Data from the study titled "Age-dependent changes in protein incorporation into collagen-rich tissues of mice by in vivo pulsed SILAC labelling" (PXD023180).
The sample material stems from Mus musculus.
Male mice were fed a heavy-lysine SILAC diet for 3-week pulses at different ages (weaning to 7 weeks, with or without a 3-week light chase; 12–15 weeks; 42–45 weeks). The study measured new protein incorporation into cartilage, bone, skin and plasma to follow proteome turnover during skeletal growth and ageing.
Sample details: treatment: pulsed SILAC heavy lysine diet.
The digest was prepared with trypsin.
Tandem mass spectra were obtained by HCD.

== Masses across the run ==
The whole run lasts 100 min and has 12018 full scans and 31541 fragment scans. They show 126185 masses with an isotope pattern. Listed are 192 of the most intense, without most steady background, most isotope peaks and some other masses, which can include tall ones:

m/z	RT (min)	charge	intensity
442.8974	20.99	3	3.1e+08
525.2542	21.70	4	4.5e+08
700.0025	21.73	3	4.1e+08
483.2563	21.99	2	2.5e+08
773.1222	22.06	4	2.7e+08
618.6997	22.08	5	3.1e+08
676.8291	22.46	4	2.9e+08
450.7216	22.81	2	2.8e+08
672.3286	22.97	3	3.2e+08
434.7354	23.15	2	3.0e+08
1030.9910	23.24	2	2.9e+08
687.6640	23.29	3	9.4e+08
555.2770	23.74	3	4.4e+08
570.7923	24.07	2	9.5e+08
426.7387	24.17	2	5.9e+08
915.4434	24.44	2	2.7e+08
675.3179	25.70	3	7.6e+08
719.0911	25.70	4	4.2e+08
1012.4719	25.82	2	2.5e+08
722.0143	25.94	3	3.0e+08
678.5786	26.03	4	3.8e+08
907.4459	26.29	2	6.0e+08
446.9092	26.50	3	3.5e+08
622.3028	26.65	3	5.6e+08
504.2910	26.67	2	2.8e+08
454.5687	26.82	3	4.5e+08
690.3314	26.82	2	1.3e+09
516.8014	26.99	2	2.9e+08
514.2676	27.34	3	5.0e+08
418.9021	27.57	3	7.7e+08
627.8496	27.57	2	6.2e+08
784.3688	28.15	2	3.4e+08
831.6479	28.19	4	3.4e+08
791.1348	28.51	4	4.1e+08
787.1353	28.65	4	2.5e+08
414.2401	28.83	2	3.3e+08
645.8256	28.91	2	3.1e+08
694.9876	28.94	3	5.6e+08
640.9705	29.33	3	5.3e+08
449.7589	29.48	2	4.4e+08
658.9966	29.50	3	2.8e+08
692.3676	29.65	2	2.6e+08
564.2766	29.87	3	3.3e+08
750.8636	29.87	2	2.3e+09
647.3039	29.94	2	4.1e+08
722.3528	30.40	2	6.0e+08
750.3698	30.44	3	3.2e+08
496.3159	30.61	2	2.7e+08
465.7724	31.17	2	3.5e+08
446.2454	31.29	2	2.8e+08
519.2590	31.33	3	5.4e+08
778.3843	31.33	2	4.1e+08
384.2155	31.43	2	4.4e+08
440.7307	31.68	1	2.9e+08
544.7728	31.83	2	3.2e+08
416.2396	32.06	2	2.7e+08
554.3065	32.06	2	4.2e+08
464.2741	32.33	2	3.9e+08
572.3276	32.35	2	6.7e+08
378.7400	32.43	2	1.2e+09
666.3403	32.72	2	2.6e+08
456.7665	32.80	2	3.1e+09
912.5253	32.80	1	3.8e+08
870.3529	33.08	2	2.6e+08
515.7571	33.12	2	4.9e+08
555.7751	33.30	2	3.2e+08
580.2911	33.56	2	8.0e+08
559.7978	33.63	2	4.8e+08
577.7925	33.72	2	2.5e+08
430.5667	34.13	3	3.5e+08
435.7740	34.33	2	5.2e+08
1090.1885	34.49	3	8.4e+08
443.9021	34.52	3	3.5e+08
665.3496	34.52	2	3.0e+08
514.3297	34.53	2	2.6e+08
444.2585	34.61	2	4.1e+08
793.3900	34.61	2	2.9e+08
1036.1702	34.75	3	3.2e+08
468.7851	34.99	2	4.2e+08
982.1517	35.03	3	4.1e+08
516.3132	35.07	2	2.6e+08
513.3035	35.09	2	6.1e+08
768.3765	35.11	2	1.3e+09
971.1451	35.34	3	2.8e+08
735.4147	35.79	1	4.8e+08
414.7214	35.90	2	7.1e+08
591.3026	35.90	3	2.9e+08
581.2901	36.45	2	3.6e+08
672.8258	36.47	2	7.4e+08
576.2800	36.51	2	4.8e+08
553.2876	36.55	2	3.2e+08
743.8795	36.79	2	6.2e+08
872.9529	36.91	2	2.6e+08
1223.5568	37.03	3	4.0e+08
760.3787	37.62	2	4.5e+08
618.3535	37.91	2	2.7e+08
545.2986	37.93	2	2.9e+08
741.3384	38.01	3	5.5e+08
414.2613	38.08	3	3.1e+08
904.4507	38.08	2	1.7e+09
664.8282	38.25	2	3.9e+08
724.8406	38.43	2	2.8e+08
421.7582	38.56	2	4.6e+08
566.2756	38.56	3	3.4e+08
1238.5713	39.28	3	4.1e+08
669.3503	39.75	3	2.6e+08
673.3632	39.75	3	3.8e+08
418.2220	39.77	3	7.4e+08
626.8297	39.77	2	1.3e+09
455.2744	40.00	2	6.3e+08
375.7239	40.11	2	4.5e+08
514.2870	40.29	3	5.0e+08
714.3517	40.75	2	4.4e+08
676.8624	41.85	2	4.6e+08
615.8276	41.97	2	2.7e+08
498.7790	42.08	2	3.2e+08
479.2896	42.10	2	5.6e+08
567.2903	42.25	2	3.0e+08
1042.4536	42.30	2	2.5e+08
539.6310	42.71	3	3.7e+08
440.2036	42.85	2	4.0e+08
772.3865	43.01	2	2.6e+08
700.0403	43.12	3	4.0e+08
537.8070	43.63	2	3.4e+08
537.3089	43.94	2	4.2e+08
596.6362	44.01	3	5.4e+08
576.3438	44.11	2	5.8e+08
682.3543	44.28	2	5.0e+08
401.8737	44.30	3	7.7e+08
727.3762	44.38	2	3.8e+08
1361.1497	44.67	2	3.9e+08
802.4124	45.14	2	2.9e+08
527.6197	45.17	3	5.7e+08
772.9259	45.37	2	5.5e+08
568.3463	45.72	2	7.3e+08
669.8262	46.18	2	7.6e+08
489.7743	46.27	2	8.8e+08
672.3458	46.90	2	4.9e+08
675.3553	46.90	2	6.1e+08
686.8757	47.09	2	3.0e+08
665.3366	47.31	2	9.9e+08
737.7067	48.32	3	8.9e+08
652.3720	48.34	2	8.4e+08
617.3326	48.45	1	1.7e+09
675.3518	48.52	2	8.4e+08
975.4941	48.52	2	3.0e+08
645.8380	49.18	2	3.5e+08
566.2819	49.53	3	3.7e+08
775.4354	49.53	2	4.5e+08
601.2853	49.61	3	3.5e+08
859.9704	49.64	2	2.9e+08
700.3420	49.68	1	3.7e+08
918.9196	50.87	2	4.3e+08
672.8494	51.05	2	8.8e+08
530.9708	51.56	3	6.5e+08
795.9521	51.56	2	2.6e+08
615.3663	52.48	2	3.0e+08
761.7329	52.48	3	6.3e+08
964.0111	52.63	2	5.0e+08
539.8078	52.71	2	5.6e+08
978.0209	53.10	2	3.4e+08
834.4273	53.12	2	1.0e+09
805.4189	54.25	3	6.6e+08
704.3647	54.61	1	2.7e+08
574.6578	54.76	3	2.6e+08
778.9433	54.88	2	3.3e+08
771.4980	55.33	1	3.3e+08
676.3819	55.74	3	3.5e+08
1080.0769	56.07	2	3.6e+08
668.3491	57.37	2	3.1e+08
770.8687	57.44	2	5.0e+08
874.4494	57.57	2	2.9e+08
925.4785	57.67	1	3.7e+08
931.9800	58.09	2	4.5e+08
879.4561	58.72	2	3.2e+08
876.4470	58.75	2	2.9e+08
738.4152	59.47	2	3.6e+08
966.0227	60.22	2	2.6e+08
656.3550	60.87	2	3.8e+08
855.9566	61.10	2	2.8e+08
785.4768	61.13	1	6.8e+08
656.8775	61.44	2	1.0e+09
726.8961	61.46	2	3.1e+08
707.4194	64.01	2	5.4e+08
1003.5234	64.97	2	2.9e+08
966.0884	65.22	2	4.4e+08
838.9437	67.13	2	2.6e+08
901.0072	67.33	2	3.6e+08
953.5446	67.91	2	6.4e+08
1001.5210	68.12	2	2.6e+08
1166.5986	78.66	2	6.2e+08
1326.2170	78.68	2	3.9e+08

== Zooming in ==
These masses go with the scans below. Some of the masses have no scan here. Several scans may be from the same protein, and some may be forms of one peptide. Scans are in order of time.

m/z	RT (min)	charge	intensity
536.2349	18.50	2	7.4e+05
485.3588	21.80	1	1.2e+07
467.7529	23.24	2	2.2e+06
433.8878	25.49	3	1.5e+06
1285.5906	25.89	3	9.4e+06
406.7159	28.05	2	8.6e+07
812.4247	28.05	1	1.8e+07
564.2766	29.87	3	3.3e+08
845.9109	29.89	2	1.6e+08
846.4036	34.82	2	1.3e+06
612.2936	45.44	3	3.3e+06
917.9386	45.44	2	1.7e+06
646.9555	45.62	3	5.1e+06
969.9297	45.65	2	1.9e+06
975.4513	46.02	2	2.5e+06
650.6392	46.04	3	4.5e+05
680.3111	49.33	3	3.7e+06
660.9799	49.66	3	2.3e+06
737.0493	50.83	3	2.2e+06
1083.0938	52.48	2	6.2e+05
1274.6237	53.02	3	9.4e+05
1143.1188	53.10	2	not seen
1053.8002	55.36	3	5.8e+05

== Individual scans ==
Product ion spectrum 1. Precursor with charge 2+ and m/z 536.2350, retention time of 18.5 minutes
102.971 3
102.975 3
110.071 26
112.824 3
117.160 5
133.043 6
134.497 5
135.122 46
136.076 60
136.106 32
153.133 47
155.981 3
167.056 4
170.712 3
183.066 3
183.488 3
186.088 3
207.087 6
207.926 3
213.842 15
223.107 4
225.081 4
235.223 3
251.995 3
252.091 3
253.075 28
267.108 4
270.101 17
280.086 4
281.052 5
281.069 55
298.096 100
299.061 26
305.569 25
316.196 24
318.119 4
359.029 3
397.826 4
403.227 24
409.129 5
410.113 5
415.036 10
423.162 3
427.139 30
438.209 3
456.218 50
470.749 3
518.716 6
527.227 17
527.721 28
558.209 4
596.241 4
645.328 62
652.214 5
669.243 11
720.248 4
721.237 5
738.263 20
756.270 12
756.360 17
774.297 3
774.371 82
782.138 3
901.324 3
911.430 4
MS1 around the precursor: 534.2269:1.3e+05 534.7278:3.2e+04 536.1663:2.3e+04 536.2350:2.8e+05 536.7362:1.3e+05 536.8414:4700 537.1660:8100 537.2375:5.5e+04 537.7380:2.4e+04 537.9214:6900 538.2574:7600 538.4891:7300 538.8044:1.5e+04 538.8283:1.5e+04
Suggested sequence: C[Carbamidomethyl]HEGGQSYK[Label:13C(6)], probability 99%
Protein: Fibronectin (Fn1, P11276)
Assignments: 110.071 imm(H); 133.043 a1; 135.122 y1-H2O; 136.076 imm(Y); 136.106 y1-NH3; 153.133 y1; 186.088 int(GQ); 267.108 int(HE); 270.101 a2; 280.086 b2-H2O; 298.096 b2; 316.196 y2; 403.227 y3; 409.129 b3-H2O; 427.139 b3; 456.218 y8^2; 527.227 prec-H2O^2; 527.721 prec-NH3^2; 645.328 y6; 652.214 b6-NH3; 669.243 b6; 738.263 b7-H2O; 756.270 b7; 756.360 y7-H2O; 774.371 y7; 901.324 b8-H2O; 911.430 y8

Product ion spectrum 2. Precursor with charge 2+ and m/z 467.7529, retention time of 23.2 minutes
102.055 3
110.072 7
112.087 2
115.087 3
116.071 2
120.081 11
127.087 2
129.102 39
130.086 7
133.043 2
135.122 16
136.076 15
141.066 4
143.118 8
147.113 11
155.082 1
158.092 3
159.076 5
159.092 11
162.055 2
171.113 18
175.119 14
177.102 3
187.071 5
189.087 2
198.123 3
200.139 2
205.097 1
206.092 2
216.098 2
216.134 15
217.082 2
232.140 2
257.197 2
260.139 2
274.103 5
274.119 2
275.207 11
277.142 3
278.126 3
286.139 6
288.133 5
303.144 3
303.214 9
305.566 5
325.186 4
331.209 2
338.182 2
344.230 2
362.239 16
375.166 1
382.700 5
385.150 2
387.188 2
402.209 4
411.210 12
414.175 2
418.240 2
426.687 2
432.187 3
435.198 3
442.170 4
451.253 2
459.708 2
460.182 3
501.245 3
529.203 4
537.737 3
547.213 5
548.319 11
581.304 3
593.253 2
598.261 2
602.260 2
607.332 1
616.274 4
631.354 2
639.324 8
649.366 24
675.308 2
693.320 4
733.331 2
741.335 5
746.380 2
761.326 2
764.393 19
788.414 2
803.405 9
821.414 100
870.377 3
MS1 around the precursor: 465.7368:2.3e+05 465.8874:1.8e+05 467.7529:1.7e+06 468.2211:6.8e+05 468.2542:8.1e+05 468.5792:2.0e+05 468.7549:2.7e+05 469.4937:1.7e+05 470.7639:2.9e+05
Suggested sequence: IGDTWSKK, probability 99%
Protein: Fibronectin (Fn1, P11276)
Assignments: 129.102 y1-H2O; 130.086 y1-NH3; 143.118 a2; 147.113 y1; 159.092 imm(W); 171.113 b2; 189.087 int(DT-CO); 198.123 int(SK-H2O); 216.134 int(SK); 217.082 int(DT); 257.197 y2-H2O; 260.139 int(TW-CO); 274.103 int(GDT); 274.119 int(WS); 275.207 y2; 286.139 b3; 288.133 int(TW); 325.186 y5^2; 344.230 y3-H2O; 362.239 y3; 375.166 int(TWS); 382.700 y6^2; 387.188 b4; 402.209 y7-H2O^2; 411.210 y7^2; 460.182 int(GDTW); 548.319 y4; 631.354 y5-H2O; 649.366 y5; 746.380 y6-H2O; 764.393 y6; 803.405 y7-H2O; 821.414 y7

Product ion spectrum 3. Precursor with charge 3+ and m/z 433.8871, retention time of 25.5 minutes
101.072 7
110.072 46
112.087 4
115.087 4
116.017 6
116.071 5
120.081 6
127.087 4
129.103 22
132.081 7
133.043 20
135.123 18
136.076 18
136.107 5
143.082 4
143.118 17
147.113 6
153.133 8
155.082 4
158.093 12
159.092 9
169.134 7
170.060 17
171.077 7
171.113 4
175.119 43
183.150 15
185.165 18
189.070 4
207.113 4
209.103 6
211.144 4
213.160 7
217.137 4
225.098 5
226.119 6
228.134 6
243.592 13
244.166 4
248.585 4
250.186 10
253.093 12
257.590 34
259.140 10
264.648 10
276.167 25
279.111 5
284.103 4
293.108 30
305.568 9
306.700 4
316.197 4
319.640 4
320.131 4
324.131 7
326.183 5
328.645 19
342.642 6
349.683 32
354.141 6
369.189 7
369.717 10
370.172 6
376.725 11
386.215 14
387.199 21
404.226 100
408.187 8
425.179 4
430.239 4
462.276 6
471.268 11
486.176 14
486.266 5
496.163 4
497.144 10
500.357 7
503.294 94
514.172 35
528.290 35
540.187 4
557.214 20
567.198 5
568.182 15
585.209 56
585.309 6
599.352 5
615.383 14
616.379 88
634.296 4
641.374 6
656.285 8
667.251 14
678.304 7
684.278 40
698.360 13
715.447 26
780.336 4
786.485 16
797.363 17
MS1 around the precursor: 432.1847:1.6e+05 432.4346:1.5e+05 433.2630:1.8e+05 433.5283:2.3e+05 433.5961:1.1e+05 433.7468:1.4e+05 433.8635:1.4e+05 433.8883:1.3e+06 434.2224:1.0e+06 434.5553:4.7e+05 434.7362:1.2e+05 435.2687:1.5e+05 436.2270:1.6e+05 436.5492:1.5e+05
Suggested sequence: C[Carbamidomethyl]TDHAVLVQTR, probability 99%
Protein: Fibronectin (Fn1, P11276)
Assignments: 101.072 imm(Q); 110.072 imm(H); 112.087 imm(R-NH3); 133.043 a1; 143.118 int(AV-CO); 158.093 y1-NH3; 171.113 int(AV); 175.119 y1; 185.165 int(VL-CO); 209.103 int(HA); 213.160 int(VL); 225.098 int(DH-CO); 228.134 int(VQ); 248.585 b4-H2O^2; 253.093 int(DH); 257.590 b4^2; 259.140 y2-NH3; 276.167 y2; 284.103 b5-H2O^2; 293.108 b5^2; 324.131 int(DHA); 342.642 b6^2; 354.141 int(TDH); 386.215 y3-H2O; 387.199 y3-NH3; 404.226 y3; 425.179 int(TDHA); 462.276 y8^2; 486.176 a4; 486.266 y4-NH3; 496.163 b4-H2O; 503.294 y4; 514.172 b4; 557.214 a5; 567.198 b5-H2O; 585.209 b5; 599.352 y5-NH3; 616.379 y5; 656.285 a6; 684.278 b6; 715.447 y6; 786.485 y7; 797.363 b7

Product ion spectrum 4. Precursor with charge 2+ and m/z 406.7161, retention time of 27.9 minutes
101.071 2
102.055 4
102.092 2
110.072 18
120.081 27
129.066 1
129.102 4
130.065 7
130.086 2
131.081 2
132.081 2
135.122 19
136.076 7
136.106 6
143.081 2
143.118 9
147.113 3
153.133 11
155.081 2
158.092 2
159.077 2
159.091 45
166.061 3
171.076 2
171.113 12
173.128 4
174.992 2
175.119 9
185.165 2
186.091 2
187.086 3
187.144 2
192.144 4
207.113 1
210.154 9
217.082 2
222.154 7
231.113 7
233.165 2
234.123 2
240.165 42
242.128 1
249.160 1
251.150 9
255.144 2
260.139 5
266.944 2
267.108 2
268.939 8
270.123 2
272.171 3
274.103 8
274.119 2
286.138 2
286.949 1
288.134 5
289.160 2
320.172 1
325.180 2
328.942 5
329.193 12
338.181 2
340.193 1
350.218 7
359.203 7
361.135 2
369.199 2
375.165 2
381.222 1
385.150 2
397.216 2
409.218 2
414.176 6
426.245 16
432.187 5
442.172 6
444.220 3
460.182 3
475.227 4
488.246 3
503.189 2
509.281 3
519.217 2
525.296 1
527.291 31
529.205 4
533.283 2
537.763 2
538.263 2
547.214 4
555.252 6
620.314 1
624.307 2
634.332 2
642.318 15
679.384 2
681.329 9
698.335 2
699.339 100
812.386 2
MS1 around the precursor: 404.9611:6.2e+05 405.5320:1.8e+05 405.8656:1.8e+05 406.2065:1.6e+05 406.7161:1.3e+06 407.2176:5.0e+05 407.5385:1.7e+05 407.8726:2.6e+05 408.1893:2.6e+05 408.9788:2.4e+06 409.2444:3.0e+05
Compared with scan 2, the neutral mass is about 122.07 Da lighter. The peaks in common include that scan's b2 and b3. Shifted by that mass: that scan's y2 to 153.133 (y1 here), y3 to 240.165 (y2 here), y4 to 426.245 (y3 here), y5 to 527.291 (y4 here), y6 to 642.318 (y5 here).
Suggested sequence: IGDTWSK[Label:13C(6)], probability 99%
Protein: Fibronectin (Fn1, P11276)
Assignments: 135.122 y1-H2O; 136.106 y1-NH3; 143.118 a2; 153.133 y1; 159.091 imm(W); 171.113 b2; 217.082 int(DT); 222.154 y2-H2O; 240.165 y2; 255.144 y4-H2O^2; 260.139 int(TW-CO); 270.123 int(TW-H2O); 274.103 int(GDT); 274.119 int(WS); 286.138 b3; 288.134 int(TW); 375.165 int(TWS); 409.218 y3-NH3; 426.245 y3; 460.182 int(GDTW); 509.281 y4-H2O; 527.291 y4; 555.252 b5-H2O; 624.307 y5-H2O; 642.318 y5; 681.329 y6-H2O; 699.339 y6

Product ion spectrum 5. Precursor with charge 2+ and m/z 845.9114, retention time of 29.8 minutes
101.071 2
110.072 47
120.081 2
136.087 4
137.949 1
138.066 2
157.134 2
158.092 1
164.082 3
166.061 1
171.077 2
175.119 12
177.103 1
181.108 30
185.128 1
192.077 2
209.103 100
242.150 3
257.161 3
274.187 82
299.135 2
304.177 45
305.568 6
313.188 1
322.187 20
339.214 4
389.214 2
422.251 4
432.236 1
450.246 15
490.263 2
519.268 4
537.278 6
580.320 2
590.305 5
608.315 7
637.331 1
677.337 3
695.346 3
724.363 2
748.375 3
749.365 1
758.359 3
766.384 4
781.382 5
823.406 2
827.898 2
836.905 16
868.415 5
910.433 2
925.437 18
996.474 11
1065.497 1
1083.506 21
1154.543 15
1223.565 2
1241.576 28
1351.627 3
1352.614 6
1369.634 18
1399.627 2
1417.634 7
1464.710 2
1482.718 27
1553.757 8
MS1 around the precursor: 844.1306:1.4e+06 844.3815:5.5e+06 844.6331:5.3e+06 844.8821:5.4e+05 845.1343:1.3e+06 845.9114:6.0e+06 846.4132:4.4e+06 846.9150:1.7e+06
Suggested sequence: HALQSASAGSGSFTDVR, probability 99%
Protein: Fibronectin (Fn1, P11276)
Assignments: 101.071 imm(Q); 110.072 imm(H); 120.081 imm(F); 157.134 int(AL-CO); 158.092 y1-NH3; 175.119 y1; 181.108 a2; 185.128 int(AL); 209.103 b2; 242.150 int(LQ); 257.161 y2-NH3; 274.187 y2; 304.177 b3-H2O; 313.188 int(ALQ); 322.187 b3; 389.214 y3; 422.251 a4; 432.236 b4-H2O; 450.246 b4; 490.263 y4; 519.268 b5-H2O; 537.278 b5; 580.320 a6; 590.305 b6-H2O; 608.315 b6; 637.331 y5; 677.337 b7-H2O; 695.346 b7; 724.363 y6; 748.375 b8-H2O; 749.365 b8-NH3; 766.384 b8; 781.382 y7; 823.406 b9; 836.905 prec-H2O^2; 868.415 y8; 910.433 b10; 925.437 y9; 996.474 y10; 1065.497 y11-H2O; 1083.506 y11; 1154.543 y12; 1223.565 y13-H2O; 1241.576 y13; 1351.627 y14-H2O; 1352.614 y14-NH3; 1369.634 y14; 1399.627 b15-H2O; 1417.634 b15; 1464.710 y15-H2O; 1482.718 y15; 1553.757 y16

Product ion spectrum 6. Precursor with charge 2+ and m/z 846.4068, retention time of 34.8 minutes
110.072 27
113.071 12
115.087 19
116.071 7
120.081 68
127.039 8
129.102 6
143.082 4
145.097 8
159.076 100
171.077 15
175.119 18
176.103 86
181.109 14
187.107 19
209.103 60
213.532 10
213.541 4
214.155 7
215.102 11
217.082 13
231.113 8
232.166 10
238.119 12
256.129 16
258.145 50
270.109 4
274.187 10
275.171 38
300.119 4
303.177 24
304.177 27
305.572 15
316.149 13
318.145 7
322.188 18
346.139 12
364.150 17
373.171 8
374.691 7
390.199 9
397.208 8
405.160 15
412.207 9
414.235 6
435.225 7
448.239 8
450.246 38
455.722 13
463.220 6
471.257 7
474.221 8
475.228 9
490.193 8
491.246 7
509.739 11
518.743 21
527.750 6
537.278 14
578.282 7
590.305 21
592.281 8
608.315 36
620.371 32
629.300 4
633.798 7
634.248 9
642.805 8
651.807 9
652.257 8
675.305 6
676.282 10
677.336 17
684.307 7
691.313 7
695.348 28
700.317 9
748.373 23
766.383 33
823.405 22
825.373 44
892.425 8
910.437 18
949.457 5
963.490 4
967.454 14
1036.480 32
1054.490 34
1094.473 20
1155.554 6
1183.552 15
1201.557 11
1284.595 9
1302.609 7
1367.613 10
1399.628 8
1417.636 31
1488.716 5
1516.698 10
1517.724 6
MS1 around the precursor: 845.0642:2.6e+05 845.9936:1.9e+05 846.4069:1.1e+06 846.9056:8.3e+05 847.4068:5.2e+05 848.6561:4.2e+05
Against scan 5, this peptide measures about 0.99 Da heavier. Recurring here: scan 5's b4, b5, b6, b7, b8, b9, b10 and b15. Shifted by that mass: that scan's y2 to 275.171, y3 to 390.199, y4 to 491.246.
Suggested sequence: HALQSASAGSGSFTDVR[Deamidated], probability 90%
Protein: Fibronectin (Fn1, P11276)
Assignments: 110.072 imm(H); 120.081 imm(F); 159.076 y1-NH3; 176.103 y1; 181.109 a2; 187.107 int(DV-CO); 209.103 b2; 215.102 int(DV); 217.082 int(TD); 258.145 y2-NH3; 275.171 y2; 304.177 b3-H2O; 316.149 int(TDV); 322.188 b3; 346.139 int(FTD-H2O); 364.150 int(FTD); 373.171 y3-NH3; 374.691 b8-H2O^2; 390.199 y3; 412.207 b9^2; 450.246 b4; 455.722 b10^2; 463.220 int(FTDV); 474.221 y4-NH3; 475.228 b11-H2O^2; 491.246 y4; 518.743 b12-H2O^2; 527.750 b12^2; 537.278 b5; 590.305 b6-H2O; 592.281 b13-H2O^2; 608.315 b6; 642.805 b14-H2O^2; 651.807 b14^2; 677.336 b7-H2O; 695.348 b7; 700.317 b15-H2O^2; 748.373 b8-H2O; 766.383 b8; 823.405 b9; 892.425 b10-H2O; 910.437 b10; 949.457 b11-H2O; 967.454 b11; 1036.480 b12-H2O; 1054.490 b12; 1183.552 b13-H2O; 1201.557 b13; 1284.595 b14-H2O; 1302.609 b14; 1399.628 b15-H2O; 1417.636 b15; 1488.716 a16; 1516.698 b16; 1517.724 b16 iso1

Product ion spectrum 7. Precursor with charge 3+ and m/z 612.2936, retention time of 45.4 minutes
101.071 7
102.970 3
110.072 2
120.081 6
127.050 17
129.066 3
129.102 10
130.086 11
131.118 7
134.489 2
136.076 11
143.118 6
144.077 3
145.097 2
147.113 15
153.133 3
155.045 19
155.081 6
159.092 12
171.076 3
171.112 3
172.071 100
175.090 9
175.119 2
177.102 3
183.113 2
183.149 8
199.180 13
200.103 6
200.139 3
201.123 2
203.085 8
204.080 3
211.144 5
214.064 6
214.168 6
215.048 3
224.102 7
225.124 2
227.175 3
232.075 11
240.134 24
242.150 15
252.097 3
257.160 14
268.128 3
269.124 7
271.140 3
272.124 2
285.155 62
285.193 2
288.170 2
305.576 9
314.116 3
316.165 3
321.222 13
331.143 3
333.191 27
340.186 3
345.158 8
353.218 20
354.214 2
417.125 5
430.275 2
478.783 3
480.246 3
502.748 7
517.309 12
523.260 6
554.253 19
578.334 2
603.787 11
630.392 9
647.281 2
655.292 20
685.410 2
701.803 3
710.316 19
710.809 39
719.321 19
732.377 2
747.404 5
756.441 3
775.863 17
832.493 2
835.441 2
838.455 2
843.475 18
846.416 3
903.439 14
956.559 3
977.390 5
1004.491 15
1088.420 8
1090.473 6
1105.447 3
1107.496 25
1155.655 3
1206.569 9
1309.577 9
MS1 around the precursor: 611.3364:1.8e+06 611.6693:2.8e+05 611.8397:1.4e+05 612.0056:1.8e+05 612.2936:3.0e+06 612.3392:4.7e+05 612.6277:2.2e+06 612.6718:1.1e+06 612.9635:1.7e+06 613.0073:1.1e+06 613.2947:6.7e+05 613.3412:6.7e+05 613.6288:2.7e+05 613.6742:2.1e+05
Suggested sequence: GNLLQCVCTGNGRGEWK, probability 99%
Protein: Fibronectin (Fn1, P11276)
Assignments: 101.071 imm(Q); 129.102 y1-H2O; 130.086 y1-NH3; 144.077 a2; 147.113 y1; 155.045 b2-NH3; 159.092 imm(W); 172.071 b2; 175.090 int(CV-CO); 199.180 int(LL-CO); 203.085 int(CV); 204.080 int(QC-CO); 227.175 int(LL); 232.075 int(QC); 242.150 int(LQ); 257.160 a3; 268.128 b3-NH3; 285.155 b3; 316.165 y2-NH3; 331.143 int(QCV); 333.191 y2; 345.158 int(LQC); 502.748 y9^2; 554.253 y10^2; 603.787 y11^2; 655.292 y12^2; 710.316 y13-H2O^2; 710.809 y13-NH3^2; 719.321 y13^2; 732.377 y6; 775.863 y14^2; 846.416 y7; 903.439 y8; 1004.491 y9; 1090.473 y10-NH3; 1107.496 y10; 1206.569 y11; 1309.577 y12

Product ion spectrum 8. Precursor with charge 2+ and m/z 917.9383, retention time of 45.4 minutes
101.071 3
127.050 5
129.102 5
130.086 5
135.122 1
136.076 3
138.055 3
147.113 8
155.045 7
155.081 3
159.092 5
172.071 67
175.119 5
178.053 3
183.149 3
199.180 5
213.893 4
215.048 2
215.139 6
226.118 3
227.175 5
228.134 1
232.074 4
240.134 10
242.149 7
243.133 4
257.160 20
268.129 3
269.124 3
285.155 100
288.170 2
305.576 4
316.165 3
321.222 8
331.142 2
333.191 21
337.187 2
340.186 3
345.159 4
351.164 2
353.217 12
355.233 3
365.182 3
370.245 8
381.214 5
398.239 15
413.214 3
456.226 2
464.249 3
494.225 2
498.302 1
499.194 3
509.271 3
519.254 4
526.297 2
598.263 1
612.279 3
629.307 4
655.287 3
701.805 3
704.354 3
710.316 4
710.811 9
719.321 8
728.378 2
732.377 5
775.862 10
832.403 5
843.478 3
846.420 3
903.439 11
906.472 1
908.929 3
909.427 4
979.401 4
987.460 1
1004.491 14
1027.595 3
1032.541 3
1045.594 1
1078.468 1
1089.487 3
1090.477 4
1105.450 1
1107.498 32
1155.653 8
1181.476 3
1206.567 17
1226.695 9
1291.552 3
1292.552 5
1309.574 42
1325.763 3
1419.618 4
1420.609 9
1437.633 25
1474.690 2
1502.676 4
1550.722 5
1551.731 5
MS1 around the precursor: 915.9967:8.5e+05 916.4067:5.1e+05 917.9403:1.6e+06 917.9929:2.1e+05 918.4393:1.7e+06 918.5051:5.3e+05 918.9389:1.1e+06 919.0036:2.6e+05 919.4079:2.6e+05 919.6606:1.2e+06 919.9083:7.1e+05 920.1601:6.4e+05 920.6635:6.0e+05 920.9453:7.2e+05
Same neutral mass as scan 7, at another charge and at about the same time. Shared peaks include that scan's y8, y9, y10, y11, y12, y12^2, y13^2 and y14^2.
Suggested sequence: GNLLQCVCTGNGRGEWK, probability 99%
Protein: Fibronectin (Fn1, P11276)
Assignments: 101.071 imm(Q); 129.102 y1-H2O; 130.086 y1-NH3; 147.113 y1; 155.045 b2-NH3; 159.092 imm(W); 172.071 b2; 199.180 int(LL-CO); 227.175 int(LL); 228.134 int(NL); 232.074 int(QC); 242.149 int(LQ); 257.160 a3; 268.129 b3-NH3; 285.155 b3; 316.165 y2-NH3; 331.142 int(QCV); 333.191 y2; 345.159 int(LQC); 355.233 int(LLQ); 370.245 a4; 381.214 b4-NH3; 398.239 b4; 498.302 a5; 509.271 b5-NH3; 519.254 y4; 526.297 b5; 612.279 b6-NH3; 629.307 b6; 655.287 y12^2; 710.316 y13-H2O^2; 710.811 y13-NH3^2; 719.321 y13^2; 728.378 b7; 732.377 y6; 775.862 y14^2; 832.403 y15^2; 846.420 y7; 903.439 y8; 908.929 prec-H2O^2; 909.427 prec-NH3^2; 987.460 y9-NH3; 1004.491 y9; 1089.487 y10-H2O; 1090.477 y10-NH3; 1107.498 y10; 1206.567 y11; 1292.552 y12-NH3; 1309.574 y12; 1419.618 y13-H2O; 1420.609 y13-NH3; 1437.633 y13; 1474.690 a15; 1502.676 b15; 1550.722 y14; 1551.731 y14 iso1

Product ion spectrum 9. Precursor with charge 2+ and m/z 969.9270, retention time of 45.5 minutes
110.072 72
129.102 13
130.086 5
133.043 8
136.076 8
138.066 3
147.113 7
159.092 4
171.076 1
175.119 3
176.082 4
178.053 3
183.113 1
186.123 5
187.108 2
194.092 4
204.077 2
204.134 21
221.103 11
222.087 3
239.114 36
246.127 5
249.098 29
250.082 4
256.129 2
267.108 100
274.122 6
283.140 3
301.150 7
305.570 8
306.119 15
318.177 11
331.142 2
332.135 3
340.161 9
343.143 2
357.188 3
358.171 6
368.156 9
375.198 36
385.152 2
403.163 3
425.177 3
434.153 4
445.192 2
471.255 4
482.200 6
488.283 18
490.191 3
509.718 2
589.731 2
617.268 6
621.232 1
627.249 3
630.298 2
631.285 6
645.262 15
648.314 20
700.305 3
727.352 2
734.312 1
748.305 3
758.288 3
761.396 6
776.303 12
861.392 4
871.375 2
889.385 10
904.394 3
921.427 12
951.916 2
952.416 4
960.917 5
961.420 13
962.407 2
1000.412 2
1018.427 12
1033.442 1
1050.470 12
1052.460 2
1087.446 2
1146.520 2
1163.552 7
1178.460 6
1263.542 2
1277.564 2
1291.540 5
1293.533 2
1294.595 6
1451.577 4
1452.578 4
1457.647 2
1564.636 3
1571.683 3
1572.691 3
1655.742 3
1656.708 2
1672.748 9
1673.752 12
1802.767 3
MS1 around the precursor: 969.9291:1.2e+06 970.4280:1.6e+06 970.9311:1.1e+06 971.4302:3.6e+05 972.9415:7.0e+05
Suggested sequence: HETGGYMLEC[Carbamidomethyl]LC[Carbamidomethyl]LGNGK, probability 99%
Protein: Fibronectin (Fn1, P11276)
Assignments: 110.072 imm(H); 129.102 y1-H2O; 130.086 y1-NH3; 133.043 imm(C(cam)); 136.076 imm(Y); 147.113 y1; 186.123 y2-H2O; 187.108 y2-NH3; 204.134 y2; 239.114 a2; 246.127 int(C[Carbamidomethyl]L-CO); 249.098 b2-H2O; 267.108 b2; 274.122 int(C[Carbamidomethyl]L); 301.150 y3-NH3; 318.177 y3; 331.142 int(C[Carbamidomethyl]LG); 340.161 a3; 357.188 y4-H2O; 358.171 y4-NH3; 368.156 b3; 375.198 y4; 385.152 int(LEC[Carbamidomethyl]-H2O); 403.163 int(LEC[Carbamidomethyl]); 425.177 b4; 434.153 int(C[Carbamidomethyl]LC[Carbamidomethyl]); 445.192 b8^2; 471.255 y5-NH3; 482.200 b5; 488.283 y5; 509.718 b9^2; 589.731 b10^2; 617.268 a6; 627.249 b6-H2O; 631.285 y6-NH3; 645.262 b6; 648.314 y6; 748.305 a7; 758.288 b7-H2O; 761.396 y7; 776.303 b7; 861.392 a8; 871.375 b8-H2O; 889.385 b8; 904.394 y8-NH3; 921.427 y8; 960.917 prec-H2O^2; 961.420 prec-NH3^2; 1000.412 b9-H2O; 1018.427 b9; 1033.442 y9-NH3; 1050.470 y9; 1146.520 y10-NH3; 1163.552 y10; 1178.460 b10; 1263.542 a11; 1277.564 y11-NH3; 1291.540 b11; 1294.595 y11; 1451.577 b12; 1452.578 b12 iso1; 1457.647 y12; 1672.748 y15; 1673.752 y15 iso1

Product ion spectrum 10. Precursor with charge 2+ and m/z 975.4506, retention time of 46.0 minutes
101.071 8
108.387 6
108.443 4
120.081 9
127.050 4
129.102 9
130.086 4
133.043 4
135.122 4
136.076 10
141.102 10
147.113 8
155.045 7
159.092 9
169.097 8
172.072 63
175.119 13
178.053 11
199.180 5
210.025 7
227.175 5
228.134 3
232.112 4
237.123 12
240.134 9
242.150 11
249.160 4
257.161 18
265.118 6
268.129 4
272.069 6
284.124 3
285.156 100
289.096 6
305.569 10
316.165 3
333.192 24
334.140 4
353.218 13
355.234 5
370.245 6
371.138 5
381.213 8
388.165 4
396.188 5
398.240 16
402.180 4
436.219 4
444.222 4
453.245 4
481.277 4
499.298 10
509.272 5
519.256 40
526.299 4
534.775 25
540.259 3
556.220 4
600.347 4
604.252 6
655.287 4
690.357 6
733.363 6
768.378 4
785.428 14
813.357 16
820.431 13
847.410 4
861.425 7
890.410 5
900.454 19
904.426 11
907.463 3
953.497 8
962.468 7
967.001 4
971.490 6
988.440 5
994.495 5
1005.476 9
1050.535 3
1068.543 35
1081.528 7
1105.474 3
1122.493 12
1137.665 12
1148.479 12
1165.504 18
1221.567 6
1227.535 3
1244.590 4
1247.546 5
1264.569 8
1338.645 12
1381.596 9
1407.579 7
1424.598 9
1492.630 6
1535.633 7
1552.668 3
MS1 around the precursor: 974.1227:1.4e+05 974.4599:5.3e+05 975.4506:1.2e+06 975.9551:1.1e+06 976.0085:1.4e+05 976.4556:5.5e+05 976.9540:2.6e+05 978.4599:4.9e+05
Against scan 8, the neutral mass is about 115.02 Da heavier. The peaks in common include that scan's b2, b3, b4, b5, y1, y2 and y4. Moved by the same mass: scan 8's y6 to 847.410 (y7 here), y12 to 1424.598, y13 to 1552.668.
Suggested sequence: GNLLQC[Carbamidomethyl]VC[Carbamidomethyl]TGNGR[Deamidated]GEWK, probability 90%
Protein: Fibronectin (Fn1, P11276)
Assignments: 101.071 imm(Q); 129.102 y1-H2O; 130.086 y1-NH3; 133.043 imm(C(cam)); 147.113 y1; 155.045 b2-NH3; 159.092 imm(W); 172.072 b2; 199.180 int(LL-CO); 227.175 int(LL); 228.134 int(NL); 242.150 int(LQ); 257.161 a3; 268.129 b3-NH3; 285.156 b3; 289.096 int(QC[Carbamidomethyl]); 316.165 y2-NH3; 333.192 y2; 355.234 int(LLQ); 370.245 a4; 381.213 b4-NH3; 388.165 int(QC[Carbamidomethyl]V); 398.240 b4; 402.180 int(LQC[Carbamidomethyl]); 444.222 y3-H2O; 509.272 b5-NH3; 519.256 y4; 526.299 b5; 733.363 y6; 768.378 b7-NH3; 847.410 y7; 904.426 y8; 988.440 y9-NH3; 1005.476 y9; 1148.479 y10-NH3; 1165.504 y10; 1247.546 y11-NH3; 1264.569 y11; 1407.579 y12-NH3; 1424.598 y12; 1535.633 y13-NH3; 1552.668 y13

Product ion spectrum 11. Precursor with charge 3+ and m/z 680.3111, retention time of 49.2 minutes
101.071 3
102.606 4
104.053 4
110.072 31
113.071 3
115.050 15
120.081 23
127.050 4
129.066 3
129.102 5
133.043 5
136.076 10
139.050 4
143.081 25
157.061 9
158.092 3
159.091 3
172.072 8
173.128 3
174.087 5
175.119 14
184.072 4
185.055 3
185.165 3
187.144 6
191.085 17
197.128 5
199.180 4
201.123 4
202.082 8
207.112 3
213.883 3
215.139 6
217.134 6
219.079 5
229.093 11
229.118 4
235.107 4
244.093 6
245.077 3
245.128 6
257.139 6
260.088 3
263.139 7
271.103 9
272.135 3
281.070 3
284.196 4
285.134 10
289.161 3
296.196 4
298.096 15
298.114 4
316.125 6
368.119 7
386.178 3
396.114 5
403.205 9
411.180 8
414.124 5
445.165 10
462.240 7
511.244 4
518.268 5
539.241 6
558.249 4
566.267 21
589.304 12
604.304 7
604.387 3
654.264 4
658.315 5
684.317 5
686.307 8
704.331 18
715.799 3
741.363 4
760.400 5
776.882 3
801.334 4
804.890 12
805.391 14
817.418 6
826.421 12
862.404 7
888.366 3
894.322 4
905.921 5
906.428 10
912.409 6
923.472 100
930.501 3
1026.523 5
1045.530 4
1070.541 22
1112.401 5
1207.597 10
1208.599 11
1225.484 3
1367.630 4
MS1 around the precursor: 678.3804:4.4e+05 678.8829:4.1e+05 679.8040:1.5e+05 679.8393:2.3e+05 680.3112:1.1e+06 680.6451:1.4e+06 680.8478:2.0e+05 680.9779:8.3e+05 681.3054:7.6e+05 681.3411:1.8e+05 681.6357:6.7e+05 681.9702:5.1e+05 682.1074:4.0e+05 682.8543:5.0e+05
Suggested sequence: GGNSN[Deamidated]GALC[Carbamidomethyl]HFPFLYNNR, probability 90%
Protein: Fibronectin (Fn1, P11276)
Assignments: 101.071 int(GA-CO); 110.072 imm(H); 115.050 b2; 120.081 imm(F); 129.066 int(GA); 133.043 imm(C(cam)); 136.076 imm(Y); 158.092 y1-NH3; 172.072 int(GN); 174.087 int(NS-CO); 175.119 y1; 184.072 int(NS-H2O); 202.082 int(NS); 217.134 int(FP-CO); 229.093 b3; 244.093 int(N[Deamidated]GA); 245.128 int(FP); 257.139 int(HF-CO); 260.088 int(SN[Deamidated]G); 272.135 y2-NH3; 285.134 int(HF); 289.161 y2; 298.096 int(C[Carbamidomethyl]H); 298.114 b4-H2O; 316.125 b4; 386.178 y3-NH3; 403.205 y3; 411.180 int(LC[Carbamidomethyl]H); 414.124 b5-NH3; 445.165 int(C[Carbamidomethyl]HF); 462.240 y7^2; 558.249 int(LC[Carbamidomethyl]HF); 566.267 y4; 604.304 y9^2; 684.317 y10^2; 804.890 y13^2; 805.391 y13^2 iso1; 826.421 y6; 862.404 y14^2; 905.921 y15^2; 906.428 y15^2 iso1; 923.472 y7; 1070.541 y8; 1207.597 y9; 1208.599 y9 iso1; 1367.630 y10

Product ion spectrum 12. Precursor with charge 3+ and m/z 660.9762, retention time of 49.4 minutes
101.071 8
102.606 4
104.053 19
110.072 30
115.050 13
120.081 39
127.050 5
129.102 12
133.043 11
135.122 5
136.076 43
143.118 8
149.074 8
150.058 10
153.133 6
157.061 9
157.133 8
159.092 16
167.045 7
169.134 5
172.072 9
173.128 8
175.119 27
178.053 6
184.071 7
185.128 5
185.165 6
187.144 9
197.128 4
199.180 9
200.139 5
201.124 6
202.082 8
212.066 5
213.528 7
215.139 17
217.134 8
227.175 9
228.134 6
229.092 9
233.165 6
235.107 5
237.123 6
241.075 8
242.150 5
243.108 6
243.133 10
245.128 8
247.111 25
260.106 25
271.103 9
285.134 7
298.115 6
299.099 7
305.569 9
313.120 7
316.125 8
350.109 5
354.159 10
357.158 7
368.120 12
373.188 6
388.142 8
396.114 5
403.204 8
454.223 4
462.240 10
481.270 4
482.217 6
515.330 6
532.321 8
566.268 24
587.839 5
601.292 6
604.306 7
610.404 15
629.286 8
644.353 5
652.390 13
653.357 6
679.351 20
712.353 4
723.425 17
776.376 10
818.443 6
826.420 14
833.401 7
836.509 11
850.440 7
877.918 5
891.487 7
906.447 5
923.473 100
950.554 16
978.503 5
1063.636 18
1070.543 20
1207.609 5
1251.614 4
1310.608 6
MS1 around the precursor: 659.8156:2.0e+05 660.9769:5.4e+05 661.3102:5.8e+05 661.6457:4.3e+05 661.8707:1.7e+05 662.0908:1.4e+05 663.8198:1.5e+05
Compared with scan 11, this peptide measures about 58.00 Da lighter. Recurring here: that scan's y3, y4, y6, y7, y7^2, y8, y9 and y9^2. Moved by the same mass, divided by the ion's charge: scan 11's y14^2 to 833.401.
Suggested sequence: GGNSNGALCHFPFLYNNR, probability 99%
Protein: Fibronectin (Fn1, P11276)
Assignments: 110.072 imm(H); 115.050 b2; 120.081 imm(F); 136.076 imm(Y); 157.133 int(AL-CO); 172.072 int(GN); 175.119 y1; 184.071 int(NS-H2O); 185.128 int(AL); 202.082 int(NS); 212.066 b3-NH3; 217.134 int(FP-CO); 229.092 b3; 241.075 int(CH); 242.150 int(GAL); 243.108 int(NGA); 245.128 int(FP); 285.134 int(HF); 298.115 b4-H2O; 299.099 b4-NH3; 316.125 b4; 354.159 int(LCH); 388.142 int(CHF); 403.204 y3; 462.240 y7^2; 566.268 y4; 604.306 y9^2; 679.351 y5; 712.353 y11^2; 776.376 y13^2; 826.420 y6; 833.401 y14^2; 906.447 y7-NH3; 923.473 y7; 1070.543 y8; 1207.609 y9; 1310.608 y10

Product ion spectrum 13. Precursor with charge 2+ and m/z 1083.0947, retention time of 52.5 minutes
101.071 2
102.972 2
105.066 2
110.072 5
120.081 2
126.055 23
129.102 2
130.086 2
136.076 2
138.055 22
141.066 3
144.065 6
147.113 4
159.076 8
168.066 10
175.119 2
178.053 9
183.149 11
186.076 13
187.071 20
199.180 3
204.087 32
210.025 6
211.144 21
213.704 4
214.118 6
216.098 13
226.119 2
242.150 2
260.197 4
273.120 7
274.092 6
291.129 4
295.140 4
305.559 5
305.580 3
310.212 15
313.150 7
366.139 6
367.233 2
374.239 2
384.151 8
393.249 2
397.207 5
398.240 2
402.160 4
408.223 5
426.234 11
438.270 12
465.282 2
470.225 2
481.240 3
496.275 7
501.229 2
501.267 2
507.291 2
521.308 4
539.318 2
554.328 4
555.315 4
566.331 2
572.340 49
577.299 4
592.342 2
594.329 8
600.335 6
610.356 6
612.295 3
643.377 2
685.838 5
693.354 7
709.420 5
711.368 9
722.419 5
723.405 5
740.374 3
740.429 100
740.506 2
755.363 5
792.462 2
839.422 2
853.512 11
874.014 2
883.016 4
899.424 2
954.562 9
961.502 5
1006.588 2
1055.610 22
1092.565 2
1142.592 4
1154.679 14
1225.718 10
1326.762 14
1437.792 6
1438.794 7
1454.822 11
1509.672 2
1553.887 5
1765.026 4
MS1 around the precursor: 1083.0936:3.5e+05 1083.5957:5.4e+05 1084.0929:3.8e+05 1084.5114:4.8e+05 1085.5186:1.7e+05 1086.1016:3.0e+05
Suggested sequence: GESQPLVQTAVTTIPAPTNLK, probability 99%
Protein: a variant or close relative of Fibronectin (Fn1, P11276)
Assignments: 101.071 imm(Q); 129.102 y1-H2O; 130.086 y1-NH3; 147.113 y1; 159.076 a2; 183.149 int(PL-CO); 187.071 b2; 211.144 int(PL); 216.098 int(SQ); 226.119 int(QP); 260.197 y2; 295.140 int(SQP-H2O); 310.212 int(PLV); 313.150 int(SQP); 374.239 y3; 384.151 b4-H2O; 402.160 b4; 426.234 int(SQPL); 438.270 int(QPLV); 481.240 int(PAPTN); 539.318 int(PLVQT); 554.328 y5-H2O; 555.315 y5-NH3; 572.340 y5; 594.329 int(PAPTNL); 610.356 int(PLVQTA); 612.295 b6; 643.377 y6; 693.354 b7-H2O; 711.368 b7; 722.419 y7-H2O; 723.405 y7-NH3; 740.429 y7; 839.422 b8; 853.512 y8; 954.562 y9; 1055.610 y10; 1092.565 b11-H2O; 1154.679 y11; 1225.718 y12; 1326.762 y13; 1437.792 y14-NH3; 1438.794 y14-NH3 iso1; 1454.822 y14; 1553.887 y15

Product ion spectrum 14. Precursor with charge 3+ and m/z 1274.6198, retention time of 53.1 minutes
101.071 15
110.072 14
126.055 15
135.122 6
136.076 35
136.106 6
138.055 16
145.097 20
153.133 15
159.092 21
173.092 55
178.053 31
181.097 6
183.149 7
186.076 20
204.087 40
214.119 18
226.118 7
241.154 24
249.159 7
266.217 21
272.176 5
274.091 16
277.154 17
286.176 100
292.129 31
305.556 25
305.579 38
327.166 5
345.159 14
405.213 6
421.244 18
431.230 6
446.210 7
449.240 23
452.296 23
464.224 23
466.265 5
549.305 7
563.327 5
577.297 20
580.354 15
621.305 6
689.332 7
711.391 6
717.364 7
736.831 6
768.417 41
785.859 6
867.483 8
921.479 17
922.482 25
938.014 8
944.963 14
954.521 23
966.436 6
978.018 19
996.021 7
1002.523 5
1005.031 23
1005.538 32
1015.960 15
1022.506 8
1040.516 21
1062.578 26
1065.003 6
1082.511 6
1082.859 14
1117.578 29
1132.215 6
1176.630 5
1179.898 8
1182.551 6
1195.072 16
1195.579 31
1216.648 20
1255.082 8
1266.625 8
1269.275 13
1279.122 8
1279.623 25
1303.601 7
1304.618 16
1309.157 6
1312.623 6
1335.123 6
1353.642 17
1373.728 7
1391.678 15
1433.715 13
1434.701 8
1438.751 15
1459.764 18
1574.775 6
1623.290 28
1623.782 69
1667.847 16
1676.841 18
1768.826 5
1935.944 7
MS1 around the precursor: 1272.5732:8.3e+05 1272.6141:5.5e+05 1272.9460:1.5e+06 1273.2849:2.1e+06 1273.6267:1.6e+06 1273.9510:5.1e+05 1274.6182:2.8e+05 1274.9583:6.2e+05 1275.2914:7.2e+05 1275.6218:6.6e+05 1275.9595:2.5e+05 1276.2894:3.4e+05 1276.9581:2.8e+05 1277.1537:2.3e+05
Suggested sequence: TAIYQPQTHPQPAPYGHC[Carbamidomethyl]VTDSGVVYSVGMQWLK[Label:13C(6)], probability 99%
Protein: Fibronectin (Fn1, P11276)
Assignments: 101.071 imm(Q); 110.072 imm(H); 135.122 y1-H2O; 136.076 imm(Y); 136.106 y1-NH3; 145.097 a2; 153.133 y1; 159.092 imm(W); 173.092 b2; 226.118 int(QP); 249.159 int(IY-CO); 266.217 y2; 277.154 int(IY); 286.176 b3; 292.129 int(YQ); 327.166 int(PQT); 405.213 int(IYQ); 421.244 a4; 431.230 b4-H2O; 449.240 b4; 452.296 y3; 464.224 int(PQTH); 549.305 a5; 563.327 y4-NH3; 577.297 b5; 580.354 y4; 689.332 int(PQTHPQ); 711.391 y5; 717.364 b13^2; 768.417 y6; 867.483 y7; 954.521 y8; 1015.960 b18-NH3^2; 1022.506 b9-H2O; 1040.516 b9; 1117.578 y9; 1195.072 y21^2; 1195.579 y21^2 iso1; 1216.648 y10; 1279.122 y23^2; 1303.601 b24^2; 1391.678 y25^2; 1433.715 b13; 1434.701 b13 iso1; 1459.764 y13; 1623.290 y29^2; 1623.782 y29^2 iso1; 1768.826 y31^2

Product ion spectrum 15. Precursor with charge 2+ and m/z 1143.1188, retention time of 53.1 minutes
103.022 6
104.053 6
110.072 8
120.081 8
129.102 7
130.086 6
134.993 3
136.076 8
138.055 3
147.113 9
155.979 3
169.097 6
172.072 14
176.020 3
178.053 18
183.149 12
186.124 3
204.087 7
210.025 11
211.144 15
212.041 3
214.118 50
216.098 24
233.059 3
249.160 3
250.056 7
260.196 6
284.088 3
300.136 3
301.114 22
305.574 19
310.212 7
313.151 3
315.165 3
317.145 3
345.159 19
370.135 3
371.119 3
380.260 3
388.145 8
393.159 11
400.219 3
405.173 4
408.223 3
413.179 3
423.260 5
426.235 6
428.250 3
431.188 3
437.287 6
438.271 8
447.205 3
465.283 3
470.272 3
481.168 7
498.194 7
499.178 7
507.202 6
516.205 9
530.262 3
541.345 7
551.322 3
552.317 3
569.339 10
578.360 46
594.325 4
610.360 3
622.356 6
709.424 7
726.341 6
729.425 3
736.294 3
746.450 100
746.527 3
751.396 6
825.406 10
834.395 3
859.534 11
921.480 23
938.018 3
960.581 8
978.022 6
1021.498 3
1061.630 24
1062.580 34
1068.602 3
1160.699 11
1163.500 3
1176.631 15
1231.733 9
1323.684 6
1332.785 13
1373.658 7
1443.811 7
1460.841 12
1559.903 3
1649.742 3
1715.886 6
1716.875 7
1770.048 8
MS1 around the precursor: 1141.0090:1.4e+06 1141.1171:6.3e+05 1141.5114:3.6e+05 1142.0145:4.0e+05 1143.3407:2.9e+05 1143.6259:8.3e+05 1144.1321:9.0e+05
Suggested sequence: NGESQPLVQTAVTTIPAPTNLK[Label:13C(6)], probability 90%
Protein: a variant or close relative of Fibronectin (Fn1, P11276)
Assignments: 172.072 b2; 284.088 b3-NH3; 301.114 b3; 310.212 int(PLV); 313.151 int(SQP); 370.135 b4-H2O; 371.119 b4-NH3; 380.260 y3; 388.145 b4; 400.219 int(VQTA); 426.235 int(SQPL); 438.271 int(QPLV); 498.194 b5-H2O; 499.178 b5-NH3; 516.205 b5; 578.360 y5; 594.325 int(PAPTNL); 610.360 int(PLVQTA); 726.341 b7; 729.425 y7-NH3; 746.450 y7; 825.406 b8; 859.534 y8; 960.581 y9; 1061.630 y10; 1160.699 y11; 1231.733 y12; 1332.785 y13; 1443.811 y14-NH3; 1460.841 y14; 1559.903 y15; 1770.048 y17

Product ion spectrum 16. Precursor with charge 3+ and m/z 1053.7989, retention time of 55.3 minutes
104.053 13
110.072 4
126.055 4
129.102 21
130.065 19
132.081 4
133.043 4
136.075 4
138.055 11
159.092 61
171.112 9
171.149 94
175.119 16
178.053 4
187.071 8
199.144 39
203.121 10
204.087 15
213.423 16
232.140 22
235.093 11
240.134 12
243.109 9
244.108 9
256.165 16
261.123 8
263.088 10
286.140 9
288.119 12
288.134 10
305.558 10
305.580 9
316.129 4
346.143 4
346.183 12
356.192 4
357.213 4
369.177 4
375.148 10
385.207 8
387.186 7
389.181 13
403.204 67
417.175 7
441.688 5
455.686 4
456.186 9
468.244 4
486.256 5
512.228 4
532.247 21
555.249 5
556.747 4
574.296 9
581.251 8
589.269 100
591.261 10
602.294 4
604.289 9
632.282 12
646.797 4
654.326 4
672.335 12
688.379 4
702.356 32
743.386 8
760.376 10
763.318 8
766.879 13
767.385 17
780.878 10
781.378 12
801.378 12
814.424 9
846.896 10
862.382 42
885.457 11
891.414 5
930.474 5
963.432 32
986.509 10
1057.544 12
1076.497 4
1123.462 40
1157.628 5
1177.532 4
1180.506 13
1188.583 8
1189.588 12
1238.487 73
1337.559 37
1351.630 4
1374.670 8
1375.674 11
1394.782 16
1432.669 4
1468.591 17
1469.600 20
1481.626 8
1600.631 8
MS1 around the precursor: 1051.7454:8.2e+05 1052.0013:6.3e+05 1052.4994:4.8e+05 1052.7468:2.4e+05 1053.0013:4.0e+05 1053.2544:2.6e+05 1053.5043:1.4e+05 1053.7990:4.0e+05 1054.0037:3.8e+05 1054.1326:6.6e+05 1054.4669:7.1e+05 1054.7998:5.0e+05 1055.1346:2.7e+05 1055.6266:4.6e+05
Suggested sequence: VVGETWEKPYQGWMMVDC[Carbamidomethyl]TC[Carbamidomethyl]LGEGNGR, probability 99%
Protein: Fibronectin (Fn1, P11276)
Assignments: 104.053 imm(M); 133.043 imm(C(cam)); 136.075 imm(Y); 159.092 imm(W); 171.112 int(LG); 171.149 a2; 175.119 y1; 187.071 int(GE); 199.144 b2; 232.140 y2; 235.093 int(MM-CO); 244.108 int(GW); 256.165 b3; 261.123 int(PY); 263.088 int(MM); 286.140 int(VGE); 288.119 int(GET); 288.134 int(TW); 316.129 int(WE); 346.143 int(MVD); 346.183 y3; 357.213 a4; 375.148 int(GWM); 385.207 b4; 387.186 int(VGET); 389.181 int(PYQ); 403.204 y4; 417.175 int(ETW); 468.244 b5-H2O; 486.256 b5; 532.247 y5; 589.269 y6; 632.282 int(PYQGW); 654.326 b6-H2O; 672.335 b6; 702.356 y7; 763.318 int(PYQGWM); 780.878 b13^2; 781.378 b13^2 iso1; 801.378 b7; 862.382 y8; 963.432 y9; 1123.462 y10; 1189.588 b10; 1238.487 y11; 1337.559 y12; 1374.670 b12; 1375.674 b12 iso1; 1468.591 y13; 1469.600 y13 iso1

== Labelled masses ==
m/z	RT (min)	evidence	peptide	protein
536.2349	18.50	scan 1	C[Carbamidomethyl]HEGGQSYK[Label:13C(6)]	Fn1
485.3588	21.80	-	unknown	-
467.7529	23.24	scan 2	IGDTWSKK	Fn1
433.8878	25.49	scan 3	C[Carbamidomethyl]TDHAVLVQTR	Fn1
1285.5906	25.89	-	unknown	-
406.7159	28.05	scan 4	IGDTWSK[Label:13C(6)]	Fn1
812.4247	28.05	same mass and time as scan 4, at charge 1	IGDTWSK[Label:13C(6)]	Fn1
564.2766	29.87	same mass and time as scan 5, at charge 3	HALQSASAGSGSFTDVR	Fn1
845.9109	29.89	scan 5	HALQSASAGSGSFTDVR	Fn1
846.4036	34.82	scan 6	HALQSASAGSGSFTDVR[Deamidated]	Fn1
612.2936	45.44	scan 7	GNLLQCVCTGNGRGEWK	Fn1
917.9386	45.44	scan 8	GNLLQCVCTGNGRGEWK	Fn1
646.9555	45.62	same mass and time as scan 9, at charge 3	HETGGYMLEC[Carbamidomethyl]LC[Carbamidomethyl]LGNGK	Fn1
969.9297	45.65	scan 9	HETGGYMLEC[Carbamidomethyl]LC[Carbamidomethyl]LGNGK	Fn1
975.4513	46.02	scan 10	GNLLQC[Carbamidomethyl]VC[Carbamidomethyl]TGNGR[Deamidated]GEWK	Fn1
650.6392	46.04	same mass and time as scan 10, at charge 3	GNLLQC[Carbamidomethyl]VC[Carbamidomethyl]TGNGR[Deamidated]GEWK	Fn1
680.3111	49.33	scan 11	GGNSN[Deamidated]GALC[Carbamidomethyl]HFPFLYNNR	Fn1
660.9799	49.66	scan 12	GGNSNGALCHFPFLYNNR	Fn1
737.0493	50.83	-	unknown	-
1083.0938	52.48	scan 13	GESQPLVQTAVTTIPAPTNLK	a variant or close relative of Fn1
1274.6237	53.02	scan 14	TAIYQPQTHPQPAPYGHC[Carbamidomethyl]VTDSGVVYSVGMQWLK[Label:13C(6)]	Fn1
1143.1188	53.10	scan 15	NGESQPLVQTAVTTIPAPTNLK[Label:13C(6)]	a variant or close relative of Fn1
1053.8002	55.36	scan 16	VVGETWEKPYQGWMMVDC[Carbamidomethyl]TC[Carbamidomethyl]LGEGNGR	Fn1

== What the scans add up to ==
- Scans 1, 2, 3, 4, 5, 6, 7, 8, 9, 10, 11, 12, 13, 14, 15 and 16: 12 peptides of Fibronectin (Fn1, P11276) or of its close relatives.